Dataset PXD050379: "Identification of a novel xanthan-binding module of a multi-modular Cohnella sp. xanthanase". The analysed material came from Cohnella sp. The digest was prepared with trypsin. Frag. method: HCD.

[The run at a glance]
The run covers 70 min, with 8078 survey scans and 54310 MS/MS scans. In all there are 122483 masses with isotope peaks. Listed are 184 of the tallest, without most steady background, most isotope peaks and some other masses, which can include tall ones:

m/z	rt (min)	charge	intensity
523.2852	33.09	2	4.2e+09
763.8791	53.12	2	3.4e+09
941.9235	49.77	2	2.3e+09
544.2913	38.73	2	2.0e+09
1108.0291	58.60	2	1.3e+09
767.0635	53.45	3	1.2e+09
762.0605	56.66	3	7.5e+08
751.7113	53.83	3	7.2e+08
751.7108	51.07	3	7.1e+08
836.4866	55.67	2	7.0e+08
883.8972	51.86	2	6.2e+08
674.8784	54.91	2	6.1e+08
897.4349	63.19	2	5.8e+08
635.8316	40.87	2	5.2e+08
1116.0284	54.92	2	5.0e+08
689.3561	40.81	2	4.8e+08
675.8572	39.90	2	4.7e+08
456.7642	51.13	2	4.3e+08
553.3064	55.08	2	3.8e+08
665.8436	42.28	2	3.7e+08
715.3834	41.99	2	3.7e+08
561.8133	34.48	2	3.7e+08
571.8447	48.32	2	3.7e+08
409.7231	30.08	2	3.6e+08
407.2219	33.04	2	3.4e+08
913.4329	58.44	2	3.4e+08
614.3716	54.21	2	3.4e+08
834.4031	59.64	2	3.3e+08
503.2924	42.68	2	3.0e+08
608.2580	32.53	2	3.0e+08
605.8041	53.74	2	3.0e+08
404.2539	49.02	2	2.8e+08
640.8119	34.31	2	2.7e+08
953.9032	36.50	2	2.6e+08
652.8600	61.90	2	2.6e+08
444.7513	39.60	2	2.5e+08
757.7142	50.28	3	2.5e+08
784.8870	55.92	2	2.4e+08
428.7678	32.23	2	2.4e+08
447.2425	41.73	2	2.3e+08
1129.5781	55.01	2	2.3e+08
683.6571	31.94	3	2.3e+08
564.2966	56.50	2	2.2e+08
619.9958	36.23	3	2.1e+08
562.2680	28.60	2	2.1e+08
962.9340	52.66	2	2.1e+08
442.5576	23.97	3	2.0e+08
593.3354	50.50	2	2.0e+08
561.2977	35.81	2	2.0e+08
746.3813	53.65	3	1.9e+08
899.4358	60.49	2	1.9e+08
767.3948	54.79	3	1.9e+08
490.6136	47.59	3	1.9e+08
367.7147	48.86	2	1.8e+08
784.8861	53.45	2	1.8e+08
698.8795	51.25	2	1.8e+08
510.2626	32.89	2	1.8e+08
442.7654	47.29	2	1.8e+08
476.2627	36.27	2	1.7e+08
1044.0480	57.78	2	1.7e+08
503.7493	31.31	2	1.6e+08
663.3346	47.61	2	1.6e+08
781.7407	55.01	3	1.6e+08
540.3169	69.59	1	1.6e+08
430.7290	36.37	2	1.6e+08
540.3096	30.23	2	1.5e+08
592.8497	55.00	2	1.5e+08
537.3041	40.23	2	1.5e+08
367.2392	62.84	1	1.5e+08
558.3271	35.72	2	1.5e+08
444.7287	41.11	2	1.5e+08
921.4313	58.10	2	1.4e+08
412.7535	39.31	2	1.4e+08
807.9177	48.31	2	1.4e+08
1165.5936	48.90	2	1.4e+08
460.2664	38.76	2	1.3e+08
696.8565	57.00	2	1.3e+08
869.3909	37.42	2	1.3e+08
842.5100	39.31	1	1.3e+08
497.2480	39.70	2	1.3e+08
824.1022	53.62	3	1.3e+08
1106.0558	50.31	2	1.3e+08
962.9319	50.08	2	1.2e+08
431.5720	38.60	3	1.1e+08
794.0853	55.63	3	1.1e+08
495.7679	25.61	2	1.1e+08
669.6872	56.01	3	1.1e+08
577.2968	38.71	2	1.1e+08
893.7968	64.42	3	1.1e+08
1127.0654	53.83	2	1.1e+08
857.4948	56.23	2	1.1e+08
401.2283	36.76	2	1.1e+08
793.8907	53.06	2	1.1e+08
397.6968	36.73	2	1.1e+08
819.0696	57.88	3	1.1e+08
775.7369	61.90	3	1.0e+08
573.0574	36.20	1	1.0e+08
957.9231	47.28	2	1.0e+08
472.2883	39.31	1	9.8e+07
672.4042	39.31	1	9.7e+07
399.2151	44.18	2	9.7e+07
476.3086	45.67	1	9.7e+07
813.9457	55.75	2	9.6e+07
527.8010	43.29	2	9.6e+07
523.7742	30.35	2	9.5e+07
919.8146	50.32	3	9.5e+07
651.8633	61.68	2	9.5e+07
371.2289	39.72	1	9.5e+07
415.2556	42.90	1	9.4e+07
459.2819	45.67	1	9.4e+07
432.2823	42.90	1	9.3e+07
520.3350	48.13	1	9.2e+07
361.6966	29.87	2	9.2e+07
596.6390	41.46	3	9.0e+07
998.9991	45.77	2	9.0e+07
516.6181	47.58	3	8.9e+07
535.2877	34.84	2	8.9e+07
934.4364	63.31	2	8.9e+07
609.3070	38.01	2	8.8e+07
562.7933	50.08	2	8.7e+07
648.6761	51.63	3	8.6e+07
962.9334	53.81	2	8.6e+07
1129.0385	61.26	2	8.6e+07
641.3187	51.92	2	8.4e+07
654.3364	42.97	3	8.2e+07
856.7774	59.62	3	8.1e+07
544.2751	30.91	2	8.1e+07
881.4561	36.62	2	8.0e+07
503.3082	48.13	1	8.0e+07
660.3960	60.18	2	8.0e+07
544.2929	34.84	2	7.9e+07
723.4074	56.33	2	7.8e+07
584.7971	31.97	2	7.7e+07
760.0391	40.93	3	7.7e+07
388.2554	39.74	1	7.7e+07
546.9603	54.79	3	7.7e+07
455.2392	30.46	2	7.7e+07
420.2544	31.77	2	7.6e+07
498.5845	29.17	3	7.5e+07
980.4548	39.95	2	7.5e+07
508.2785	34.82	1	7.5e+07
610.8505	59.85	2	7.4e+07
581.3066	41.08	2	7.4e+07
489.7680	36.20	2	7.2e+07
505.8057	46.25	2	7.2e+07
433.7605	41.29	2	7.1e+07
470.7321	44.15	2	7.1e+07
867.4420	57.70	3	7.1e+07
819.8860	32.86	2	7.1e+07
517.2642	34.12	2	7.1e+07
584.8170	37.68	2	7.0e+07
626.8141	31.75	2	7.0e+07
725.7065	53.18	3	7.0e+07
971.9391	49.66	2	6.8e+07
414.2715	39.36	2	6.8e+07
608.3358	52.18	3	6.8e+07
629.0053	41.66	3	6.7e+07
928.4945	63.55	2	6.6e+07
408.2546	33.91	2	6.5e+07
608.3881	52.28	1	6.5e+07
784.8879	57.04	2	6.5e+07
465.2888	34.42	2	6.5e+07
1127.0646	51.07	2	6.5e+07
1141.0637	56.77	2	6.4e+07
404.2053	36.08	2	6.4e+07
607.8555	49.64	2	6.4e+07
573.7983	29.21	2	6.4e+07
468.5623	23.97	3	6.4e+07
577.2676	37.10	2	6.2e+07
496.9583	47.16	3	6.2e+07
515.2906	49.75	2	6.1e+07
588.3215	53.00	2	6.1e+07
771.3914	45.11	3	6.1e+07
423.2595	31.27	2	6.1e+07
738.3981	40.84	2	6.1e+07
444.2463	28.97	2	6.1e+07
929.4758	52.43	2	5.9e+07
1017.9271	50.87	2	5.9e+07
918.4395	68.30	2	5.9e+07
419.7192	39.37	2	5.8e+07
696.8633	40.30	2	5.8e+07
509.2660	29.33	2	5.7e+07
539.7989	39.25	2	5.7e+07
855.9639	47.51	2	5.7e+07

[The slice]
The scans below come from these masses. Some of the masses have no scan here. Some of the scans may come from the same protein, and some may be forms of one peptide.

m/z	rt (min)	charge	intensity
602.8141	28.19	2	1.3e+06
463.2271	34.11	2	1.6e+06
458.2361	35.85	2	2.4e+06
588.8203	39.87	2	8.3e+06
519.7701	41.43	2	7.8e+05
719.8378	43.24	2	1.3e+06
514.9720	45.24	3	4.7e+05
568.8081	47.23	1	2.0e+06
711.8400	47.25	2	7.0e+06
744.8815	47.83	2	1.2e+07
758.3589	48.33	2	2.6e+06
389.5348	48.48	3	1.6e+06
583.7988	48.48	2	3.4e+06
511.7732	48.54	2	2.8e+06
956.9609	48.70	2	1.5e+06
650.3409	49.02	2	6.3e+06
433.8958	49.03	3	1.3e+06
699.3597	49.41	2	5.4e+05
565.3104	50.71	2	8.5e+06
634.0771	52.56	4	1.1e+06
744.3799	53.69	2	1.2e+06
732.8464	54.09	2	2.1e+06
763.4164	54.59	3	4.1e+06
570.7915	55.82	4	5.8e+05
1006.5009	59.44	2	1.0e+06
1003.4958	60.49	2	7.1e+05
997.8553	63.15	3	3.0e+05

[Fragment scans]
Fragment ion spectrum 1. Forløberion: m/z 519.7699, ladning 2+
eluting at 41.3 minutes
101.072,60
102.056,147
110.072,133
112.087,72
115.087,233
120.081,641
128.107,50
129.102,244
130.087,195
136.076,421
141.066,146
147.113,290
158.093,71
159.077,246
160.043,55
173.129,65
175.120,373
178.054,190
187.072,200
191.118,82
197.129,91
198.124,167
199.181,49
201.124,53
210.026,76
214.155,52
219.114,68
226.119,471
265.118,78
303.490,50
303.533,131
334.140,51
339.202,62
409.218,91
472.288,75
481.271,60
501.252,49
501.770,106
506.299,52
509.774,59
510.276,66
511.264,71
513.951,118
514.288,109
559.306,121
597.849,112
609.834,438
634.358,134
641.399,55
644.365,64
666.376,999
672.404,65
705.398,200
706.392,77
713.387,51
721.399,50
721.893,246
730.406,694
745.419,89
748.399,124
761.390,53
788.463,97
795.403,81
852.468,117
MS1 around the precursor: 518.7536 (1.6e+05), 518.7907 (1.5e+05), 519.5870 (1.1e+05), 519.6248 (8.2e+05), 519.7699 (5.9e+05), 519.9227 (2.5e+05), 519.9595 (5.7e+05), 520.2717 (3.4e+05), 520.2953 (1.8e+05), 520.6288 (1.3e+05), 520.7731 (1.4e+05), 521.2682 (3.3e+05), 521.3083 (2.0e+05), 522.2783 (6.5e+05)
Matched peaks: 101.072: Imm-Q, 102.056: Imm-E, 120.081: Imm-F, 129.102: y1-H2O, 130.087: y1-NH3, 147.113: y1, 159.077: a2, 187.072: b2, 334.140: b3, 506.299: y4, 634.358: y5, 641.399: y6-CH4SO, 705.398: y6, 788.463: y7-CH4SO, 852.468: y7
Putative peptide: GEFAQM[+15.9949]LVK
Conf.: 0.99
From: S-layer homology domain-containing protein (KB449_35480, A0ABT6TTT8, Cohnella hashimotonis)

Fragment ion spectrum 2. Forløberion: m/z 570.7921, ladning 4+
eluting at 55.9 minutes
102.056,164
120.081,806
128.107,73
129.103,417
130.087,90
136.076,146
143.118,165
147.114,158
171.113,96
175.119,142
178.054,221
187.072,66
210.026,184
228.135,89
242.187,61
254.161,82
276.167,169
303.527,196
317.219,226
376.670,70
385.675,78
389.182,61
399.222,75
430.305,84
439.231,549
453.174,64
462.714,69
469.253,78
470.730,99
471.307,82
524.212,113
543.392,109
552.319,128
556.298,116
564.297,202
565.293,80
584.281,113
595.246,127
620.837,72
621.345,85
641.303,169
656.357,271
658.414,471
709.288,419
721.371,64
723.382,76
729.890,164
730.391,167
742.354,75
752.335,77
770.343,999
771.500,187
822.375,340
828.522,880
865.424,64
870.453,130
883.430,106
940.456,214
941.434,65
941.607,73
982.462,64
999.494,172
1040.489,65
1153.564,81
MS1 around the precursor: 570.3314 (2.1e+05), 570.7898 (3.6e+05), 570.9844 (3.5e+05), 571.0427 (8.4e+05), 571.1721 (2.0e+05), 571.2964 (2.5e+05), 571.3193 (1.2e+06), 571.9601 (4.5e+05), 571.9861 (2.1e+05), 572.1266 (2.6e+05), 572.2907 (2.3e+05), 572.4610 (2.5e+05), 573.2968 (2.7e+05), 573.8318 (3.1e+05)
Matched peaks: 102.056: Imm-E, 120.081: Imm-F, 136.076: Imm-Y, 175.119: y1, 187.072: b2, 276.167: y2, 439.231: y3, 453.174: b4, 524.212: b5, 552.319: y4, 564.297: y9++, 595.246: b6, 620.837: y10++, 621.345: y10++ isotope, 656.357: y11++, 709.288: b7, 721.371: y12-NH3++, 723.382: y6, 729.890: y12++, 730.391: y12++ isotope, 822.375: b8, 870.453: y7, 982.462: y8-NH3, 999.494: y8, 1040.489: b10, 1153.564: b11
Putative peptide: DAEHAANLFALKEFGNIYTR
Conf.: 0.99
From: Homocysteine synthase (KB449_21880, A0ABT6TLA0, Cohnella hashimotonis)
Another precursor seems to contribute: RPNTDGELGLDLIGIK, charge 3, m/z 570.98; its peaks: 147.114: y1, 254.161: b2, 317.219: y3, 430.305: y4, 469.253: b4, 543.392: y5, 584.281: b5, 641.303: b6, 658.414: y6, 770.343: b7, 771.500: y7, 828.522: y8, 883.430: b8, 940.456: b9, 941.607: y9

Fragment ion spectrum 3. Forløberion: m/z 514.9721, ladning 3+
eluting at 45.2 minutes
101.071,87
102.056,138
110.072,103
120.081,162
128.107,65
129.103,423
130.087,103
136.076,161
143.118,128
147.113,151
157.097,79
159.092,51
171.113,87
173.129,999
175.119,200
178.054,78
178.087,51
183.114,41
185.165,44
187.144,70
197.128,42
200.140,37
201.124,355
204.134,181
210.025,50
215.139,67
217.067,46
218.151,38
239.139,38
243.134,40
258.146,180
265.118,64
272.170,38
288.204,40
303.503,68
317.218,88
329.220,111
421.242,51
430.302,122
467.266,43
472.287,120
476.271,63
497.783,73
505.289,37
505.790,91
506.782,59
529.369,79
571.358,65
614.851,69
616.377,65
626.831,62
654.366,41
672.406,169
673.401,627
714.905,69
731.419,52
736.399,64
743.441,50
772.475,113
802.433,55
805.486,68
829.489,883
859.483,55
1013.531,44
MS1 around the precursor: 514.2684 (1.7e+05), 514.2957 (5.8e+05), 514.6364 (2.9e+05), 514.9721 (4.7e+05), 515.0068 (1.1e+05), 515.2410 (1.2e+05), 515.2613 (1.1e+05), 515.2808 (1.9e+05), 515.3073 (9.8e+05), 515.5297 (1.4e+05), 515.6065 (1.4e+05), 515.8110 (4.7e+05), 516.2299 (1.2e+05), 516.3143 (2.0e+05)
Matched peaks: 101.071: Imm-Q, 102.056: Imm-E, 129.103: y1-H2O, 130.087: y1-NH3, 147.113: y1, 173.129: a2, 183.114: b2-H2O, 201.124: b2, 204.134: y2, 317.218: y3, 329.220: y6++, 430.302: y4, 529.369: y5, 614.851: y12++, 714.905: y14++, 1013.531: b10
Putative peptide: ISIKAEGADQVLIGK as its M+1 isotope
Conf.: 0.99
From: S-layer homology domain-containing protein (KB449_35480, A0ABT6TTT8, Cohnella hashimotonis)

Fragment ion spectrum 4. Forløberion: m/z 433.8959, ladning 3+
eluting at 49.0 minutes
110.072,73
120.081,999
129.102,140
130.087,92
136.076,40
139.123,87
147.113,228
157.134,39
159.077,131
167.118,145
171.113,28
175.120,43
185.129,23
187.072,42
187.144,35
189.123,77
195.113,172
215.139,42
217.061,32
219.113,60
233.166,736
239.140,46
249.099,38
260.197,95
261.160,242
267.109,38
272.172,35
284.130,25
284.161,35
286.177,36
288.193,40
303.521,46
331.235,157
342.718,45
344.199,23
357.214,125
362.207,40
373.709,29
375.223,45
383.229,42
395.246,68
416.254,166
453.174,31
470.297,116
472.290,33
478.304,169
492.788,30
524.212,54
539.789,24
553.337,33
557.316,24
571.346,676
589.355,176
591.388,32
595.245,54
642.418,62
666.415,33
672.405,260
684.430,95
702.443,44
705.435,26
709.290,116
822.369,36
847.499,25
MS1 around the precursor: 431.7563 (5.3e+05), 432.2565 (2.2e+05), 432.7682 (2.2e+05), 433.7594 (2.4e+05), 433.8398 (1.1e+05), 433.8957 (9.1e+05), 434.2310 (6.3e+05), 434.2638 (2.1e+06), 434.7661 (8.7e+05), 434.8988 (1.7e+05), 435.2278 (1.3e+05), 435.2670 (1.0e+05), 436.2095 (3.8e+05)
Relative to scan 2, this peptide measures about 980.47 Da lighter. Recurring here: that scan's b2, b4, b5, b6, b7 and b8.
Matched peaks: 110.072: Imm-H, 120.081: Imm-F, 129.102: y1-H2O, 130.087: y1-NH3, 147.113: y1, 159.077: a2, 187.072: b2, 260.197: y2, 331.235: y3, 453.174: b4, 478.304: y4, 492.788: y9++, 524.212: b5, 591.388: y5, 595.245: b6, 705.435: y6, 709.290: b7, 822.369: b8, 847.499: y8
Putative peptide: DAEHAANLFALK
Conf.: 0.99
From: Homocysteine synthase (KB449_21880, A0ABT6TLA0, Cohnella hashimotonis)

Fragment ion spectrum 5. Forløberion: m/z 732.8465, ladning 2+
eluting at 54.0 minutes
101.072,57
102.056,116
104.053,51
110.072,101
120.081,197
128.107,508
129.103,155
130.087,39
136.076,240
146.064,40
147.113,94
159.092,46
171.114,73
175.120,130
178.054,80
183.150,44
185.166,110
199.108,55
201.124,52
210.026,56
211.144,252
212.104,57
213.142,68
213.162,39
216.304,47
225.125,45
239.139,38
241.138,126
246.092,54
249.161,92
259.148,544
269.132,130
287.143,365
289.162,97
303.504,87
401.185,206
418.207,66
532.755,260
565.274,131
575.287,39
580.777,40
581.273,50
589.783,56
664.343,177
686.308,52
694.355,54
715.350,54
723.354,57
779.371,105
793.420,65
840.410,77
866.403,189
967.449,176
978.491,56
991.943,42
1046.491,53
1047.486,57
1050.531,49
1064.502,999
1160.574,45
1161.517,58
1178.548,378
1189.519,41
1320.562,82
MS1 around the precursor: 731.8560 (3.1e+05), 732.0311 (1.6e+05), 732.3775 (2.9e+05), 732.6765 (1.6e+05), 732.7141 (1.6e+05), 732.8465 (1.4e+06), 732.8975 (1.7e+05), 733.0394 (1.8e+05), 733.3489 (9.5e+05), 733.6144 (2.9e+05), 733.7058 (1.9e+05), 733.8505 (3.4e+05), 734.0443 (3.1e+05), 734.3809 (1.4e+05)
Matched peaks: 102.056: Imm-E, 104.053: Imm-M, 120.081: Imm-F, 128.107: a1, 171.114: PT-CO internal, 175.120: y1, 199.108: PT internal, 212.104: NP internal, 246.092: MN internal, 259.148: a2, 269.132: b2-H2O, 287.143: b2, 289.162: y2, 401.185: b3, 418.207: y3, 532.755: y9++, 565.274: y4, 580.777: y10-H2O++, 581.273: b5-H2O, 589.783: y10++, 664.343: y5, 779.371: y6, 866.403: y7, 967.449: y8, 1046.491: y9-H2O, 1047.486: b9, 1064.502: y9, 1161.517: y10-NH3, 1178.548: y10
Putative peptide: [+42.0106]-LMNPTSDVFENR
Conf.: 0.40
From: Homocysteine synthase (KB449_21880, A0ABT6TLA0, Cohnella hashimotonis), if the peptide is right

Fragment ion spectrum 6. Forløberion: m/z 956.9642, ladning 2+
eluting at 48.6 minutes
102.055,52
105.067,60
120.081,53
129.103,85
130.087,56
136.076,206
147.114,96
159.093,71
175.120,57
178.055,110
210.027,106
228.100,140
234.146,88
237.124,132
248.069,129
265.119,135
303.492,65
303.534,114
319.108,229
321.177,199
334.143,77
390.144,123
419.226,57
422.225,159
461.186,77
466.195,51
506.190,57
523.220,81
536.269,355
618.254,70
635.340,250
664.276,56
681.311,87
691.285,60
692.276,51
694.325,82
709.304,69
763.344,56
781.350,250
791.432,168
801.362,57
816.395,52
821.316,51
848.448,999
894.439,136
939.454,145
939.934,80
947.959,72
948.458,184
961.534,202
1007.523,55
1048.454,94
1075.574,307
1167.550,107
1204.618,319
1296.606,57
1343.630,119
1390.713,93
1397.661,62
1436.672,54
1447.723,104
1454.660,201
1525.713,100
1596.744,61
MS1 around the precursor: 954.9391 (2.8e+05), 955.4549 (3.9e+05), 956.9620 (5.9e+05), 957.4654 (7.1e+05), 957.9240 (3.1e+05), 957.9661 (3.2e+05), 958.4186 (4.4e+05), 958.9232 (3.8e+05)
Matched peaks: 102.055: Imm-E, 129.103: y1-H2O, 130.087: y1-NH3, 136.076: Imm-Y, 147.114: y1, 159.093: Imm-W, 234.146: y2, 237.124: a2, 265.119: b2, 321.177: y3, 334.143: b3-H2O, 422.225: y4, 466.195: b4, 506.190: b5-NH3, 523.220: b5, 536.269: y5, 635.340: y6, 691.285: b6-H2O, 692.276: b6-NH3, 709.304: b6, 791.432: y8, 816.395: y16-NH3++, 821.316: b7-NH3, 848.448: y9, 947.959: parent-H2O++, 948.458: parent-NH3++, 961.534: y10, 1048.454: b9-NH3, 1075.574: y11, 1204.618: y12, 1390.713: y13, 1447.723: y14
Putative peptide: YTSNGWENIGGVVNTSSK
Conf.: 0.99
From: S-layer homology domain-containing protein (KB449_35480, A0ABT6TTT8, Cohnella hashimotonis)

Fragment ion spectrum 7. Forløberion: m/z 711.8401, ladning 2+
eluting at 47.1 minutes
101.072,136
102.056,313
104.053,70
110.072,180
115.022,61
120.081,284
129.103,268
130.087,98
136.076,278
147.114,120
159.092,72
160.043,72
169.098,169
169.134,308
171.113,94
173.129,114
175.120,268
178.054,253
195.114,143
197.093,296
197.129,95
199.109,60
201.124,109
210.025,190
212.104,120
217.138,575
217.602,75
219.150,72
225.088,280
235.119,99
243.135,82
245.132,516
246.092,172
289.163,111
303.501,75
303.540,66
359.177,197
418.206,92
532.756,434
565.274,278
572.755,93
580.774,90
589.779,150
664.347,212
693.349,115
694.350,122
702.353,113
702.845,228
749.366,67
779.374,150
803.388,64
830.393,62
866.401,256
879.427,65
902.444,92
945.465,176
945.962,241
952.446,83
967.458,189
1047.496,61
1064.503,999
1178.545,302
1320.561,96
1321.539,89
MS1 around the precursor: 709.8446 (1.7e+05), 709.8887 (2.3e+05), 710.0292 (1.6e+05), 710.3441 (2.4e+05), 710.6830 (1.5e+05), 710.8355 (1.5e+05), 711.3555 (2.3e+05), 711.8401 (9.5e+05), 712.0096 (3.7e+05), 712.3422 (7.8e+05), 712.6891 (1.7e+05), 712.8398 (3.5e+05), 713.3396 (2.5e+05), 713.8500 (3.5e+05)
Matched peaks: 102.056: Imm-E, 104.053: Imm-M, 120.081: Imm-F, 171.113: PT-CO internal, 175.120: y1, 199.109: PT internal, 212.104: NP internal, 217.138: a2, 245.132: b2, 246.092: MN internal, 289.163: y2, 359.177: b3, 418.206: y3, 532.756: y9++, 565.274: y4, 580.774: y10-H2O++, 589.779: y10++, 664.347: y5, 779.374: y6, 866.401: y7, 967.458: y8, 1064.503: y9, 1178.545: y10
Putative peptide: LMNPTSDVFENR
Conf.: 0.99
From: Homocysteine synthase (KB449_21880, A0ABT6TLA0, Cohnella hashimotonis)

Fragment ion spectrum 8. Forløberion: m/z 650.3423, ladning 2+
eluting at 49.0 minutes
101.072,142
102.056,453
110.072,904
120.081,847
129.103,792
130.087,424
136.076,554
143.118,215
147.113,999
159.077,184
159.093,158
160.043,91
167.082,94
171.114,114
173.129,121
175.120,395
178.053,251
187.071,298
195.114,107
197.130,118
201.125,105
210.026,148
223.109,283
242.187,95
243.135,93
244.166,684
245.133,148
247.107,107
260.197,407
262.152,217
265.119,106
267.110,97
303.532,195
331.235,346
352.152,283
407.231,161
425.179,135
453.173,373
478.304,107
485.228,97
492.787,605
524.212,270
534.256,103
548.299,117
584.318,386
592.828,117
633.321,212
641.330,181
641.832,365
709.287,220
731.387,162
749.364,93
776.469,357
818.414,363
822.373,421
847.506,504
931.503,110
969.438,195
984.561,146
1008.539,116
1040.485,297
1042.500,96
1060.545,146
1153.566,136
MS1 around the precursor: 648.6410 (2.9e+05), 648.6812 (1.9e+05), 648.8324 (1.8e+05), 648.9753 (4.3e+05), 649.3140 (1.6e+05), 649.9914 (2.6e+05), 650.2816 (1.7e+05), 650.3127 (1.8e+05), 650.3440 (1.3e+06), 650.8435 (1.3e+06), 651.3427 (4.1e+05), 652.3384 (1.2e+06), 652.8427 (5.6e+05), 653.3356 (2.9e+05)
Same neutral mass as scan 4, in a different charge state and at about the same time. Shared peaks include that scan's b7, b8, y1, y2, y3, y4, y8 and y9++.
Matched peaks: 102.056: Imm-E, 110.072: Imm-H, 120.081: Imm-F, 129.103: y1-H2O, 130.087: y1-NH3, 147.113: y1, 159.077: a2, 187.071: b2, 242.187: y2-H2O, 260.197: y2, 267.110: EH internal, 331.235: y3, 425.179: a4, 453.173: b4, 478.304: y4, 485.228: b9++, 492.787: y9++, 524.212: b5, 548.299: y10-H2O++, 584.318: y11-NH3++, 592.828: y11++, 641.330: parent-H2O++, 641.832: parent-NH3++, 709.287: b7, 776.469: y7, 822.373: b8, 847.506: y8, 969.438: b9, 984.561: y9, 1040.485: b10, 1153.566: b11
Putative peptide: DAEHAANLFALK
Conf.: 0.99
From: Homocysteine synthase (KB449_21880, A0ABT6TLA0, Cohnella hashimotonis)

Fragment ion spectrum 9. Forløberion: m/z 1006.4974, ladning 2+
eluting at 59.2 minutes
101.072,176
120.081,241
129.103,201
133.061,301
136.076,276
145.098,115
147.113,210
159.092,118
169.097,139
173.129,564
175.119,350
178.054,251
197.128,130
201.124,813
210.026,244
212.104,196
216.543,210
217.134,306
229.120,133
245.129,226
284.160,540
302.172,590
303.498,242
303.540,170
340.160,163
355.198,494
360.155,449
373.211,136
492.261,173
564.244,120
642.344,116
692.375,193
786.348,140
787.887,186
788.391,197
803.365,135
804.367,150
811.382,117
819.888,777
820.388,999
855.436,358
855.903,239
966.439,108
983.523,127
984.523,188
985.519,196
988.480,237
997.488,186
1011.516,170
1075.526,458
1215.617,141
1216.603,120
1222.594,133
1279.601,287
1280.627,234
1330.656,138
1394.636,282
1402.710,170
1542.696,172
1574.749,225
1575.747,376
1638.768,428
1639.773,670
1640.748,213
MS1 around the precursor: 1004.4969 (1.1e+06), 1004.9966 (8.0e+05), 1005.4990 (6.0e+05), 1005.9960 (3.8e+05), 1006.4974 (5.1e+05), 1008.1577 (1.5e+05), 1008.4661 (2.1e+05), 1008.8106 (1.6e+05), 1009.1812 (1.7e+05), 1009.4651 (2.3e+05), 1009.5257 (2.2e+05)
Matched peaks: 120.081: Imm-F, 136.076: Imm-Y, 169.097: AP internal, 173.129: a2, 175.119: y1, 201.124: b2, 217.134: PF-CO internal, 245.129: PF internal, 284.160: b3-H2O, 302.172: b3, 355.198: b4-H2O, 360.155: PFD internal, 373.211: b4, 492.261: y4, 564.244: PFDGF internal, 692.375: y6, 787.887: y14-CH4SO++, 788.391: y14-CH4SO++ isotope, 811.382: y14-NH3++, 819.888: y14++, 820.388: y14++ isotope, 855.436: y7, 1075.526: y9, 1215.617: y11-CH4SO, 1222.594: y10, 1279.601: y11, 1394.636: y12, 1638.768: y14, 1639.773: y14 isotope
Putative peptide: TVTAPFDGFGYYTVM[+15.9949]GLR as its M+1 isotope
Conf.: 0.99
From: S-layer homology domain-containing protein (KB449_35480, A0ABT6TTT8, Cohnella hashimotonis)

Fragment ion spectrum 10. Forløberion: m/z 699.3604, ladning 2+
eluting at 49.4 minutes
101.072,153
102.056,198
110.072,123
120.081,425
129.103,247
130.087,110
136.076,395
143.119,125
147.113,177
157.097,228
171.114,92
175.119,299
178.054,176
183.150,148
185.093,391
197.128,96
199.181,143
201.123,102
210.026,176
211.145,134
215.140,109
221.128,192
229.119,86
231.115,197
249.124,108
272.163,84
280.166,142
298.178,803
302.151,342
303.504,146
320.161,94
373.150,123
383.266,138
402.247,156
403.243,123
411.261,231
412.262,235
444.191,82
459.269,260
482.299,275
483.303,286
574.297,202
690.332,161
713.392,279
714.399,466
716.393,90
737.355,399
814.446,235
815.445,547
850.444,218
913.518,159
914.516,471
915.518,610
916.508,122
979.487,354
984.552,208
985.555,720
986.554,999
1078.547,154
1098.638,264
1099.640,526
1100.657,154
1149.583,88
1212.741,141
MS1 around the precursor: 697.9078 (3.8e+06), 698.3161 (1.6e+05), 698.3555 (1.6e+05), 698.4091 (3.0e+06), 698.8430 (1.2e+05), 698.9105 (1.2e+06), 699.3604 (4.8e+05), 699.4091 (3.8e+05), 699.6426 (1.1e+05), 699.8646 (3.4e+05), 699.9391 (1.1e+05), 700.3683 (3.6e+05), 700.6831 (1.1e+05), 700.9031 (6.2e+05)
Matched peaks: 120.081: Imm-F, 136.076: Imm-Y, 175.119: y1, 221.128: a2, 231.115: b2-H2O, 249.124: b2, 272.163: TAV internal, 302.151: b3-H2O, 320.161: b3, 402.247: y3, 459.269: y4, 574.297: y5, 737.355: y6, 850.444: y7, 979.487: y8, 1078.547: y9, 1149.583: y10
Putative peptide: FTAVQ[+0.9840]IYDGLNR
Conf.: 0.99
From: S-layer homology domain-containing protein (KB449_35480, A0ABT6TTT8, Cohnella hashimotonis)

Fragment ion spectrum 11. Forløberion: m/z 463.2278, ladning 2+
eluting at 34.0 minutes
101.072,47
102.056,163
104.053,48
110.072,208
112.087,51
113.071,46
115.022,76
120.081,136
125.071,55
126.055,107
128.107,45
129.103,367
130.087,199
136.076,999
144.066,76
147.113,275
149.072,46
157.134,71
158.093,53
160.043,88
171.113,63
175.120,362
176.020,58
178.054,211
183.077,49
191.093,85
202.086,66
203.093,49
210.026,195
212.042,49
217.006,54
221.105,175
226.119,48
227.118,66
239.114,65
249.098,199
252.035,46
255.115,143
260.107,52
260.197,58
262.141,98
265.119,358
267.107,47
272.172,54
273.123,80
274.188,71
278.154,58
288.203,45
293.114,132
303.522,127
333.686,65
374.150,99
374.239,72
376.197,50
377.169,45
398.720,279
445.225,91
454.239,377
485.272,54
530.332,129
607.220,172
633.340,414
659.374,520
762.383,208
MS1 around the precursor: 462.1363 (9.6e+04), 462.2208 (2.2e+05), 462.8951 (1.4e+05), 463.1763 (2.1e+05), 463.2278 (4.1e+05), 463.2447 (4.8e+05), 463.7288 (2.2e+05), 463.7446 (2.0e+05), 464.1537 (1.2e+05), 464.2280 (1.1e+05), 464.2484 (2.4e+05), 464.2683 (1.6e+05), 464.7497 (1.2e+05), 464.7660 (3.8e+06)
Matched peaks: 101.072: Imm-Q, 102.056: Imm-E, 104.053: Imm-M, 129.103: y1-H2O, 130.087: y1-NH3, 136.076: Imm-Y, 147.113: y1, 260.197: y2, 265.119: a2, 293.114: b2, 374.150: MQN internal, 374.239: y3, 485.272: y4-NH3, 633.340: y5, 762.383: y6
Putative peptide: YEMQNLK
Conf.: 0.95
From: S-layer homology domain-containing protein (KB449_35480, A0ABT6TTT8, Cohnella hashimotonis)

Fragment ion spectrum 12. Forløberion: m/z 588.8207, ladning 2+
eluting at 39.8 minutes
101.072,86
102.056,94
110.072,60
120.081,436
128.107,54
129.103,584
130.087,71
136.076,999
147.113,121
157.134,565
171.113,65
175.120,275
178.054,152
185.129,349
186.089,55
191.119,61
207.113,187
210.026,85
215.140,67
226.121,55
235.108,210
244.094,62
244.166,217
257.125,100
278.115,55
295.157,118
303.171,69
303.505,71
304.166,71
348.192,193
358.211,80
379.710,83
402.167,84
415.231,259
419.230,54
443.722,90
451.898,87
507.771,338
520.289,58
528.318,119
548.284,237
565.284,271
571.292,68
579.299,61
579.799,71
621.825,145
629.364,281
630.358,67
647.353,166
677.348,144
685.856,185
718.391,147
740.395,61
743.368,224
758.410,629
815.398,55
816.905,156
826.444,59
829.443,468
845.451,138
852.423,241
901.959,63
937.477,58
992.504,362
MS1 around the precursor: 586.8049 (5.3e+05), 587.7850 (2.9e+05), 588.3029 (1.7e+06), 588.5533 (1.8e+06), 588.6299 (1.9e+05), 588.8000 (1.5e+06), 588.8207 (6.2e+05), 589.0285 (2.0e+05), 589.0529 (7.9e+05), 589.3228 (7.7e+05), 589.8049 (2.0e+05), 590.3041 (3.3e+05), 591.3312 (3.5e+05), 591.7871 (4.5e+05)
Matched peaks: 102.056: Imm-E, 129.103: y1-H2O, 130.087: y1-NH3, 136.076: Imm-Y, 147.113: y1, 157.134: a2, 171.113: IG internal, 185.129: b2, 207.113: YA-CO internal, 215.140: TI internal, 235.108: YA internal, 244.166: y2, 348.192: b3, 358.211: y3, 379.710: y7++, 415.231: y4, 419.230: b4, 528.318: y5, 629.364: y6, 740.395: y7-H2O, 758.410: y7, 829.443: y8, 992.504: y9
Putative peptide: ALYAETIGNPK
Conf.: 0.99
From: Homocysteine synthase (KB449_21880, A0ABT6TLA0, Cohnella hashimotonis)

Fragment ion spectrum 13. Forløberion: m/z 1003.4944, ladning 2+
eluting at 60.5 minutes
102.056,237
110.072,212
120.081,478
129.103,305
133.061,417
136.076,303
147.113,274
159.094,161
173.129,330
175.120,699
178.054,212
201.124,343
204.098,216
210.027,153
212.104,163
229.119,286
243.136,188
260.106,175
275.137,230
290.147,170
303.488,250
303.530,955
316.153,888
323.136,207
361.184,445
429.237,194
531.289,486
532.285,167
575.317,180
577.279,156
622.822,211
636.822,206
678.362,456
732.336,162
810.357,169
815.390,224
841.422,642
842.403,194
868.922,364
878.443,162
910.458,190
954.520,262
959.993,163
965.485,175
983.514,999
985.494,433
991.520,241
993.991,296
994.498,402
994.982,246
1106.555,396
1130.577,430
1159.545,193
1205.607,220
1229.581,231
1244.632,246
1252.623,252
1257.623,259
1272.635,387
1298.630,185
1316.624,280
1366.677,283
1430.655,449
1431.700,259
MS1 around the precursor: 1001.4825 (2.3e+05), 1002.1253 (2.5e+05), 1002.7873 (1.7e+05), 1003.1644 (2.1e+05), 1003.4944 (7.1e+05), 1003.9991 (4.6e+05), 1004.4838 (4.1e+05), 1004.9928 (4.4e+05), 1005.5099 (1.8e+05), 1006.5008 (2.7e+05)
Matched peaks: 120.081: Imm-F, 136.076: Imm-Y, 173.129: a2, 175.120: y1, 201.124: b2, 290.147: y2, 316.153: b3, 361.184: y3, 429.237: b4, 531.289: y5, 678.362: y6, 841.422: y7, 954.520: y8, 994.498: parent-H2O++, 994.982: parent-NH3++, 1229.581: y10, 1298.630: y11-H2O, 1316.624: y11, 1366.677: y12-CH4SO, 1430.655: y12
Putative peptide: TVDLFNSQM[+15.9949]IYFGIADR
Conf.: 0.99
From: S-layer homology domain-containing protein (KB449_35480, A0ABT6TTT8, Cohnella hashimotonis)

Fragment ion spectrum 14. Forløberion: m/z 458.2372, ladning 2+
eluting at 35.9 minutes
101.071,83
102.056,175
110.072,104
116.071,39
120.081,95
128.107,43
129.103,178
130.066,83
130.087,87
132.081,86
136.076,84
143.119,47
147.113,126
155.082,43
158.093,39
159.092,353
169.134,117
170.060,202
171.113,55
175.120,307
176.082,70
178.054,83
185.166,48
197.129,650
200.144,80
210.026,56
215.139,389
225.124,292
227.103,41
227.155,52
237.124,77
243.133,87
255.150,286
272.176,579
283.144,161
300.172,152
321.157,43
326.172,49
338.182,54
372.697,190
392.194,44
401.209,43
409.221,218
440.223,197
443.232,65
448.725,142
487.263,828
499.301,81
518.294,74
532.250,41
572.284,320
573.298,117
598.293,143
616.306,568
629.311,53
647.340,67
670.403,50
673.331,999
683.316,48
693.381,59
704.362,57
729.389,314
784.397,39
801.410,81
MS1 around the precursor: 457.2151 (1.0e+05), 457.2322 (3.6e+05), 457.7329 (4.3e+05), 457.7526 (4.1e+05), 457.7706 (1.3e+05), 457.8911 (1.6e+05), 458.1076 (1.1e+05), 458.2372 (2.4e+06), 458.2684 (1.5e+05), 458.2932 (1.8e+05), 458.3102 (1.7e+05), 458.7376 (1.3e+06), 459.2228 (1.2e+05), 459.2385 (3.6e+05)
Matched peaks: 101.071: Imm-Q, 102.056: Imm-E, 158.093: y1-NH3, 159.092: Imm-W, 175.120: y1, 272.176: a2, 300.172: b2, 487.263: y4, 598.293: y5-H2O, 616.306: y5, 729.389: y6
Putative peptide: WLEPSQR
Conf.: 0.99
From: S-layer homology domain-containing protein (KB449_35480, A0ABT6TTT8, Cohnella hashimotonis)

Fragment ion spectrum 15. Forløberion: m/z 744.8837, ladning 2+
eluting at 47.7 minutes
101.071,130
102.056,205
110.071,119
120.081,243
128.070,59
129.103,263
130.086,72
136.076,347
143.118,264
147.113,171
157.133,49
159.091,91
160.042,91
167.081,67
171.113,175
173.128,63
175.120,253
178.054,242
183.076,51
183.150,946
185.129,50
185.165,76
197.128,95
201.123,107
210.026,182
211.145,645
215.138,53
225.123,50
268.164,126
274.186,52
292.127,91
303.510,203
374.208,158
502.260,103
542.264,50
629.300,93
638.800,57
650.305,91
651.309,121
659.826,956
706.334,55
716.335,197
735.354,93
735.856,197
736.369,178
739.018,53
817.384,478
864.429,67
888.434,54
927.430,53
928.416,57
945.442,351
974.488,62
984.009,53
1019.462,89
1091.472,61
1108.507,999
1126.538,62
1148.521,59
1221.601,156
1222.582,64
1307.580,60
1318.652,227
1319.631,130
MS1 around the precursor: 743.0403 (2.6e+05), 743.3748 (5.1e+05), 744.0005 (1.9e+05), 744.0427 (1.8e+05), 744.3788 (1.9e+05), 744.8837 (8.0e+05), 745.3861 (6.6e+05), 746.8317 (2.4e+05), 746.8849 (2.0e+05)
Matched peaks: 101.071: Imm-Q, 120.081: Imm-F, 136.076: Imm-Y, 143.118: a2, 171.113: b2, 175.120: y1, 183.150: PI-CO internal, 197.128: VP internal, 211.145: PI internal, 268.164: b3, 292.127: YQ internal, 374.208: PIY internal, 542.264: y4, 629.300: y5, 651.309: y11-NH3++, 659.826: y11++, 716.335: y6, 736.369: parent-NH3++, 817.384: y7, 927.430: y8-H2O, 928.416: y8-NH3, 945.442: y8, 1091.472: y9-NH3, 1108.507: y9, 1221.601: y10, 1318.652: y11
Putative peptide: AVPIYQTSSYGFR
Conf.: 0.99
From: Homocysteine synthase (KB449_21880, A0ABT6TLA0, Cohnella hashimotonis)

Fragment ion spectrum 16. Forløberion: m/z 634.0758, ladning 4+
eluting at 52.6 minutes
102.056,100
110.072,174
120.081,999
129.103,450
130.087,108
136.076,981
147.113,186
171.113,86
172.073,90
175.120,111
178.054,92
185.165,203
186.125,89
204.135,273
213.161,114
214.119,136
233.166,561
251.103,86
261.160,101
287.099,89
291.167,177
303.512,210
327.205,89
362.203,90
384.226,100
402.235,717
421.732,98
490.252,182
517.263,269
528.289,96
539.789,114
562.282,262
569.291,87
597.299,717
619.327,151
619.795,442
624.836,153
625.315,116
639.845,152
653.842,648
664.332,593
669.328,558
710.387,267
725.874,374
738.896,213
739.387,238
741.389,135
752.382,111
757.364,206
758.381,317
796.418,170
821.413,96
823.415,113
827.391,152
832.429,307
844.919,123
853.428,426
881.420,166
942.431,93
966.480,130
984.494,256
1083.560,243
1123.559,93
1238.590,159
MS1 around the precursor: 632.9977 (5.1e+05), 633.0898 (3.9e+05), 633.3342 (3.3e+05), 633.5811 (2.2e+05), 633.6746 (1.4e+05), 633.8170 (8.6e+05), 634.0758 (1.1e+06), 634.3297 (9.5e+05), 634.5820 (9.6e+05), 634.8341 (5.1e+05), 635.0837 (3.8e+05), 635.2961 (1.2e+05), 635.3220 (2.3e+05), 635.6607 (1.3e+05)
Matched peaks: 110.072: Imm-H, 120.081: Imm-F, 129.103: y1-H2O, 130.087: y1-NH3, 147.113: y1, 171.113: IG internal, 185.165: VI-CO internal, 186.125: y2-H2O, 204.135: y2, 213.161: VI internal, 214.119: GGV internal, 233.166: a2, 261.160: b2, 291.167: y3, 327.205: IGGV internal, 362.203: y4, 562.282: y11++, 569.291: b6, 619.327: y6, 619.795: y12++, 669.328: y13++, 725.874: y14++, 739.387: y23+++, 757.364: b8, 758.381: y24+++, 823.415: y17-H2O++, 832.429: y17++, 881.420: y8, 966.480: b11-H2O, 984.494: b11, 1083.560: b12, 1123.559: y11, 1238.590: y12
Putative peptide: FIGGHGTSIGGVIVDGGKFDWAASGK
Conf.: 0.99
From: Homocysteine synthase (KB449_21880, A0ABT6TLA0, Cohnella hashimotonis)

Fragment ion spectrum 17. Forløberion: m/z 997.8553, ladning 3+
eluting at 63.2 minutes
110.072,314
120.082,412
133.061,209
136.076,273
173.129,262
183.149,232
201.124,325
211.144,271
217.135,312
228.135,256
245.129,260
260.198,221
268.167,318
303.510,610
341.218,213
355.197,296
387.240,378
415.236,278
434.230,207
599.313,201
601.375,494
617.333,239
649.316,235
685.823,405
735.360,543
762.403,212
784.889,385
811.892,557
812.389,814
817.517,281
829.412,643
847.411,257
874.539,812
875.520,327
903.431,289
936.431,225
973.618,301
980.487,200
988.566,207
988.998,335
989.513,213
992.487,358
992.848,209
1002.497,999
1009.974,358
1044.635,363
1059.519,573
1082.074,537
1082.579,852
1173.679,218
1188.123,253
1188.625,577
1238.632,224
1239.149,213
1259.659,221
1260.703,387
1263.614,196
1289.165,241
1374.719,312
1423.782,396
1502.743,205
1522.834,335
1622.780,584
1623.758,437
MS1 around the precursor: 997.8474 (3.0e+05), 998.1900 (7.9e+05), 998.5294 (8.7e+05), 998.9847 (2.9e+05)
Matched peaks: 110.072: Imm-H, 120.082: Imm-F, 136.076: Imm-Y, 183.149: PI-CO internal, 211.144: PI internal, 217.135: a2, 228.135: AVG internal, 245.129: b2, 260.198: y2, 268.167: PGL internal, 387.240: a4, 415.236: b4, 599.313: b6-H2O, 617.333: b6, 685.823: b13++, 735.360: b14++, 784.889: b15++, 817.517: y7, 829.412: b8, 874.539: y8, 973.618: y9, 1009.974: b19++, 1044.635: y10, 1059.519: b20++, 1082.074: y20++, 1082.579: y20++ isotope, 1173.679: y11, 1188.123: y22++, 1188.625: y22++ isotope, 1238.632: y23++, 1260.703: y12, 1289.165: y24++, 1423.782: y13, 1522.834: y14
Putative peptide: FPGLTTPDPSYHGVVYSEAVGPIAYIIK
Conf.: 0.98
From: Homocysteine synthase (KB449_21880, A0ABT6TLA0, Cohnella hashimotonis)

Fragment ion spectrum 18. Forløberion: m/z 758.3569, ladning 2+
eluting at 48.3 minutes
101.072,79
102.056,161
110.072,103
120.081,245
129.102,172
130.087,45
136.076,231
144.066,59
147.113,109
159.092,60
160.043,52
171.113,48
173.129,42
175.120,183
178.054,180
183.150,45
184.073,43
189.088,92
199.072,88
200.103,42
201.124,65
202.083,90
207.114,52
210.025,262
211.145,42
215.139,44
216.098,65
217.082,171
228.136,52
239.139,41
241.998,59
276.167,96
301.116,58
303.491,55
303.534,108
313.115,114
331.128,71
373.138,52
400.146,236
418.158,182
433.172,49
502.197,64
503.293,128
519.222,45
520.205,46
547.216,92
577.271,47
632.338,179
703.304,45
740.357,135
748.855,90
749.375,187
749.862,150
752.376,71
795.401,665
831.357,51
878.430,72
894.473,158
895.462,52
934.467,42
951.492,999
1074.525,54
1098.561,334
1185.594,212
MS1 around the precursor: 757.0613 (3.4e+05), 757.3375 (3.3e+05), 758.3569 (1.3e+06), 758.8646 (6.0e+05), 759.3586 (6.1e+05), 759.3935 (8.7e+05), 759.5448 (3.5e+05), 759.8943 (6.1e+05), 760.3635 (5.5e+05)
Matched peaks: none made
Putative peptide: no peptide assigned

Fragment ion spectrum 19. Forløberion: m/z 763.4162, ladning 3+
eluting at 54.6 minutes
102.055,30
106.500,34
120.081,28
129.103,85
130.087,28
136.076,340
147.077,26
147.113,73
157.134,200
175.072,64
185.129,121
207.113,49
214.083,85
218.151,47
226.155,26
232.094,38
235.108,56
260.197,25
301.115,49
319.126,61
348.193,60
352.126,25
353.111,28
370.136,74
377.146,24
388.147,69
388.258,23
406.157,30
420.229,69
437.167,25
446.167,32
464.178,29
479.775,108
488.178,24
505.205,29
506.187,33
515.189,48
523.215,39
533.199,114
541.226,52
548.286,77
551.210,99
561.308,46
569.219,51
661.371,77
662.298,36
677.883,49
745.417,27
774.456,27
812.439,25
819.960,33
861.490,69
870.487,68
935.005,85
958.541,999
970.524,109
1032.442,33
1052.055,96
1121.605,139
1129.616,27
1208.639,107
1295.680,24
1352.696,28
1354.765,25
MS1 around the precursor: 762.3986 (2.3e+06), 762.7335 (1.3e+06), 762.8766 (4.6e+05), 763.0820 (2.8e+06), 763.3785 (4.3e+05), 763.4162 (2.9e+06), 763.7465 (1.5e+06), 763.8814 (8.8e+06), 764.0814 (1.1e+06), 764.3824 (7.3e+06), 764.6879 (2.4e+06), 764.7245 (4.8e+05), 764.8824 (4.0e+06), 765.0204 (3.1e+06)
Matched peaks: 102.055: Imm-E, 129.103: y1-H2O, 130.087: y1-NH3, 136.076: Imm-Y, 147.113: y1, 157.134: a2, 185.129: b2, 218.151: y2, 348.193: b3, 388.258: y4, 677.883: y13++, 745.417: y7, 819.960: y16++, 870.487: y17++, 935.005: y18++, 970.524: y19++, 1052.055: y20++, 1129.616: y11, 1354.765: y13
Putative peptide: ALYAETIGNPKGDVLDIEAVAK as its M+1 isotope
Conf.: 0.99
From: Homocysteine synthase (KB449_21880, A0ABT6TLA0, Cohnella hashimotonis)

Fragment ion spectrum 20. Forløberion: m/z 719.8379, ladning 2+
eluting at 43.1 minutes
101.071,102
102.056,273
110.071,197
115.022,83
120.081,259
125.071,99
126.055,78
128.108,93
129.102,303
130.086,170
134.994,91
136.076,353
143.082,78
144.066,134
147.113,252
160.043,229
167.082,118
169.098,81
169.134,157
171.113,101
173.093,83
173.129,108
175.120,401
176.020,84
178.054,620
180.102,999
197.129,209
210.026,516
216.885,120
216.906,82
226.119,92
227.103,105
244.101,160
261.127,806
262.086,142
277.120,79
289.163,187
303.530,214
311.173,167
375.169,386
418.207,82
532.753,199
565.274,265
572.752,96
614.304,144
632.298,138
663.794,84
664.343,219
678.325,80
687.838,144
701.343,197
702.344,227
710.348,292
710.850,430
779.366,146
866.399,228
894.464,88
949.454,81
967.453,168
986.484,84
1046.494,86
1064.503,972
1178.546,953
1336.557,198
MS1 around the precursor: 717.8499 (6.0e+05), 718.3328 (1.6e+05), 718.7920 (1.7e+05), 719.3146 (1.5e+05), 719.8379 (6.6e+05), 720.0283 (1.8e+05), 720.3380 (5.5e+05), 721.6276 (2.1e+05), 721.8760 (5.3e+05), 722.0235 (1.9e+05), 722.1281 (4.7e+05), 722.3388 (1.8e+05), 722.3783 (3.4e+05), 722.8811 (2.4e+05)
Against scan 7, the neutral mass is about 16.00 Da heavier. Shared peaks include scan 7's y4, y5, y6, y7, y8, y9, y9++ and y10. Shifted by that mass: scan 7's b2 to 261.127, b3 to 375.169.
Matched peaks: 102.056: Imm-E, 120.081: Imm-F, 175.120: y1, 197.129: b2-CH4SO, 261.127: b2, 289.163: y2, 311.173: b3-CH4SO, 375.169: b3, 418.207: y3, 532.753: y9++, 565.274: y4, 664.343: y5, 687.838: parent-CH4SO++, 779.366: y6, 866.399: y7, 949.454: y8-H2O, 967.453: y8, 1046.494: y9-H2O, 1064.503: y9, 1178.546: y10
Putative peptide: LM[+15.9949]NPTSDVFENR
Conf.: 0.99
From: Homocysteine synthase (KB449_21880, A0ABT6TLA0, Cohnella hashimotonis)

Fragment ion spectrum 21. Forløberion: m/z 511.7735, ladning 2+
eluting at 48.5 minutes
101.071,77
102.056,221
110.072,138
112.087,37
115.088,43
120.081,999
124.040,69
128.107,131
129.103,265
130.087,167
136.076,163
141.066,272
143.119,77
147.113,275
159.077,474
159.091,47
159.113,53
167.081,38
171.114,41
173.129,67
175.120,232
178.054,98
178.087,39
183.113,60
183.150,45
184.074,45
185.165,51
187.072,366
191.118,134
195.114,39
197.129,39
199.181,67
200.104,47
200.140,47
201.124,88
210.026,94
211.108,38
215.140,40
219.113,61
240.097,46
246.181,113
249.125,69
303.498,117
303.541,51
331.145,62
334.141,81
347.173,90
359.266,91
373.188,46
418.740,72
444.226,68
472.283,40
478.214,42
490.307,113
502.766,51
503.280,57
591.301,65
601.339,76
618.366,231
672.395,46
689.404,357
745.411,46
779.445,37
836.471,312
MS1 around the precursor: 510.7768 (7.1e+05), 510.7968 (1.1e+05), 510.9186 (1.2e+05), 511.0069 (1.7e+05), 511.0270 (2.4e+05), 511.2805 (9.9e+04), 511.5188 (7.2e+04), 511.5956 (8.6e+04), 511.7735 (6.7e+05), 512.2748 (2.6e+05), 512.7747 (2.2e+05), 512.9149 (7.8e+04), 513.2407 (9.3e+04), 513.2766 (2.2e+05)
Relative to scan 1, this peptide measures about 15.99 Da lighter. Shared peaks include that scan's b2, b3 and y1. Shifted by that mass: scan 1's y4 to 490.307, y5 to 618.366, y6 to 689.404, y7 to 836.471.
Matched peaks: 101.071: Imm-Q, 102.056: Imm-E, 120.081: Imm-F, 129.103: y1-H2O, 130.087: y1-NH3, 147.113: y1, 159.077: a2, 187.072: b2, 191.118: FA-CO internal, 200.104: AQ internal, 219.113: FA internal, 246.181: y2, 331.145: AQM internal, 334.141: b3, 347.173: FAQ internal, 359.266: y3, 418.740: y7++, 444.226: AQML internal, 478.214: FAQM internal, 490.307: y4, 502.766: parent-H2O++, 601.339: y5-NH3, 618.366: y5, 689.404: y6, 836.471: y7
Putative peptide: GEFAQMLVK
Conf.: 0.99
From: S-layer homology domain-containing protein (KB449_35480, A0ABT6TTT8, Cohnella hashimotonis)

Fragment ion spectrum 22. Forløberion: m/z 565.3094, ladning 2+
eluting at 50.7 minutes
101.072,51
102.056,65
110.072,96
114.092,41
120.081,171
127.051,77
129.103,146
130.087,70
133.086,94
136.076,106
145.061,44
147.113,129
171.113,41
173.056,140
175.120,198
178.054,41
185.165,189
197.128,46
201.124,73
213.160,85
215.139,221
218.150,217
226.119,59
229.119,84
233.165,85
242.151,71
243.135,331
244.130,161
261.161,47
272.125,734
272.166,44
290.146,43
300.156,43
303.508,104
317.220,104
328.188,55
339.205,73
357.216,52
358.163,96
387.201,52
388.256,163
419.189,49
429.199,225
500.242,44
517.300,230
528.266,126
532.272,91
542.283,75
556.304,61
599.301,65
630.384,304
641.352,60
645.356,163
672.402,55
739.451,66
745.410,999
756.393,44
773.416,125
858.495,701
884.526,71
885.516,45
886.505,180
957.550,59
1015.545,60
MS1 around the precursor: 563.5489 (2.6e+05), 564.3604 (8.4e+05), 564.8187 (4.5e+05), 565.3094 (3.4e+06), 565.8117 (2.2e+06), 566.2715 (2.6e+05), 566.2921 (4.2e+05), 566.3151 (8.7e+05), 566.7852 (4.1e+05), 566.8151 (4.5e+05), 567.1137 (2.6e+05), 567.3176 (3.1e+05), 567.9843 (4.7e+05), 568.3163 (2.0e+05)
Matched peaks: 102.056: Imm-E, 129.103: y1-H2O, 130.087: y1-NH3, 145.061: a2, 147.113: y1, 171.113: AV internal, 173.056: b2, 185.165: VL-CO internal, 201.124: y2-NH3, 213.160: VL internal, 215.139: IE-CO internal, 218.150: y2, 229.119: LD internal, 242.151: AVA internal, 243.135: IE internal, 244.130: a3, 272.125: b3, 300.156: EAV internal, 317.220: y3, 328.188: DVL internal, 358.163: DIE internal, 388.256: y4, 429.199: DIEA internal, 500.242: b5, 517.300: y5, 556.304: parent-H2O++, 630.384: y6, 745.410: y7, 858.495: y8
Putative peptide: GDVLDIEAVAK
Conf.: 0.99
From: Homocysteine synthase (KB449_21880, A0ABT6TLA0, Cohnella hashimotonis)

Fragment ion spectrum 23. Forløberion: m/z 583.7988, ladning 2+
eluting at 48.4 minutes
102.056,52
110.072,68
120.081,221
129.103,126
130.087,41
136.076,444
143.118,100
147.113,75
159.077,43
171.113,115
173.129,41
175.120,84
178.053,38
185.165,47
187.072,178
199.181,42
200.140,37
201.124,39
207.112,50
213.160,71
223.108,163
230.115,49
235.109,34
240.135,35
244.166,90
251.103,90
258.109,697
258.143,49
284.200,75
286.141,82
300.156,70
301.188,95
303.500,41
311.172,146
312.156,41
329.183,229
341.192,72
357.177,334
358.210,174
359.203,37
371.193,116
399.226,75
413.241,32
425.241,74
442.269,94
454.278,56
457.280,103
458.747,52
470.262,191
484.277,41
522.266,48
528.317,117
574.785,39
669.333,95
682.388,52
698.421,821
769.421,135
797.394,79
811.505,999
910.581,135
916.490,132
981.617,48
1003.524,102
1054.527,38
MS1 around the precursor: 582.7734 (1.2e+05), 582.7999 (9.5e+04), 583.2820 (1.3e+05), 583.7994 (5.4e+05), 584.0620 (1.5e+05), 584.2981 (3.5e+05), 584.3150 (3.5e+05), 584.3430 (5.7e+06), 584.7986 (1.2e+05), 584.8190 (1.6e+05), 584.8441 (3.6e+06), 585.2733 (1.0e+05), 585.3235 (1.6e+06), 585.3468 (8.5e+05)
Matched peaks: 110.072: Imm-H, 120.081: Imm-F, 129.103: y1-H2O, 130.087: y1-NH3, 136.076: Imm-Y, 147.113: y1, 223.108: a2, 251.103: b2, 284.200: IIG internal, 341.192: y3, 399.226: DIIG internal, 454.278: y4, 458.747: y8++, 574.785: parent-H2O++, 682.388: y6, 769.421: y7, 916.490: y8, 1003.524: y9
Putative peptide: YSFSDIIGHK
Conf.: 0.99
From: S-layer homology domain-containing protein (KB449_35480, A0ABT6TTT8, Cohnella hashimotonis)
Another precursor seems to contribute: ADAVLLGAVGGPK, charge 2, m/z 584.34; its peaks: 187.072: b2, 244.166: y2, 258.109: b3, 301.188: y3, 357.177: b4, 358.210: y4, 457.280: y5, 470.262: b5, 528.317: y6, 698.421: y8, 811.505: y9, 981.617: y11

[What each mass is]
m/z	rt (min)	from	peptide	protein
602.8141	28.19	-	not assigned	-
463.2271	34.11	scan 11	YEMQNLK	S-layer homology domain-containing protein (A0ABT6TTT8)
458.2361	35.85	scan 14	WLEPSQR	S-layer homology domain-containing protein (A0ABT6TTT8)
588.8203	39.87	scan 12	ALYAETIGNPK	Homocysteine synthase (A0ABT6TLA0)
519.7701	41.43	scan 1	GEFAQM[+15.9949]LVK	S-layer homology domain-containing protein (A0ABT6TTT8)
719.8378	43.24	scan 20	LM[+15.9949]NPTSDVFENR	Homocysteine synthase (A0ABT6TLA0)
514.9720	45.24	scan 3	ISIKAEGADQVLIGK as its M+1 isotope	S-layer homology domain-containing protein (A0ABT6TTT8)
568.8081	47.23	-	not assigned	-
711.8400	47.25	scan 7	LMNPTSDVFENR	Homocysteine synthase (A0ABT6TLA0)
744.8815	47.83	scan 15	AVPIYQTSSYGFR	Homocysteine synthase (A0ABT6TLA0)
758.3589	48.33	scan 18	not assigned	-
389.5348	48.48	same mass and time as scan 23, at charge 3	YSFSDIIGHK	S-layer homology domain-containing protein (A0ABT6TTT8)
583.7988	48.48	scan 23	YSFSDIIGHK	S-layer homology domain-containing protein (A0ABT6TTT8)
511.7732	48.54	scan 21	GEFAQMLVK	S-layer homology domain-containing protein (A0ABT6TTT8)
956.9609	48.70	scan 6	YTSNGWENIGGVVNTSSK	S-layer homology domain-containing protein (A0ABT6TTT8)
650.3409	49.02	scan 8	DAEHAANLFALK	Homocysteine synthase (A0ABT6TLA0)
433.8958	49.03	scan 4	DAEHAANLFALK	Homocysteine synthase (A0ABT6TLA0)
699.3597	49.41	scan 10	FTAVQ[+0.9840]IYDGLNR	S-layer homology domain-containing protein (A0ABT6TTT8)
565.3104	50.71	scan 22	GDVLDIEAVAK	Homocysteine synthase (A0ABT6TLA0)
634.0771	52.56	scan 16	FIGGHGTSIGGVIVDGGKFDWAASGK	Homocysteine synthase (A0ABT6TLA0)
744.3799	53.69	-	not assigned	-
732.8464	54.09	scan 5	[+42.0106]-LMNPTSDVFENR (only a guess)	Homocysteine synthase (A0ABT6TLA0), if the peptide is right
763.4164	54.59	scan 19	ALYAETIGNPKGDVLDIEAVAK as its M+1 isotope	Homocysteine synthase (A0ABT6TLA0)
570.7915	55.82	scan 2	DAEHAANLFALKEFGNIYTR	Homocysteine synthase (A0ABT6TLA0)
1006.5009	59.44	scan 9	TVTAPFDGFGYYTVM[+15.9949]GLR as its M+1 isotope	S-layer homology domain-containing protein (A0ABT6TTT8)
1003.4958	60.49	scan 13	TVDLFNSQM[+15.9949]IYFGIADR	S-layer homology domain-containing protein (A0ABT6TTT8)
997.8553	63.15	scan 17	FPGLTTPDPSYHGVVYSEAVGPIAYIIK	Homocysteine synthase (A0ABT6TLA0)

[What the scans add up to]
- Scans 1, 3, 6, 9, 10, 11, 13, 14, 21 and 23: 9 peptides of S-layer homology domain-containing protein (KB449_35480, A0ABT6TTT8, Cohnella hashimotonis). These scans cover residues 110-121, 771-785, 798-804, 879-895, 989-995, 1019-1064 and 1096-1104 of its 1259 residues.
- Scans 2, 4, 7, 8, 12, 15, 16, 17, 19, 20 and 22: 9 peptides of Homocysteine synthase (KB449_21880, A0ABT6TLA0, Cohnella hashimotonis). These scans cover residues 27-71, 151-172 and 210-263 of its 429 residues. Scan 5 may belong here too.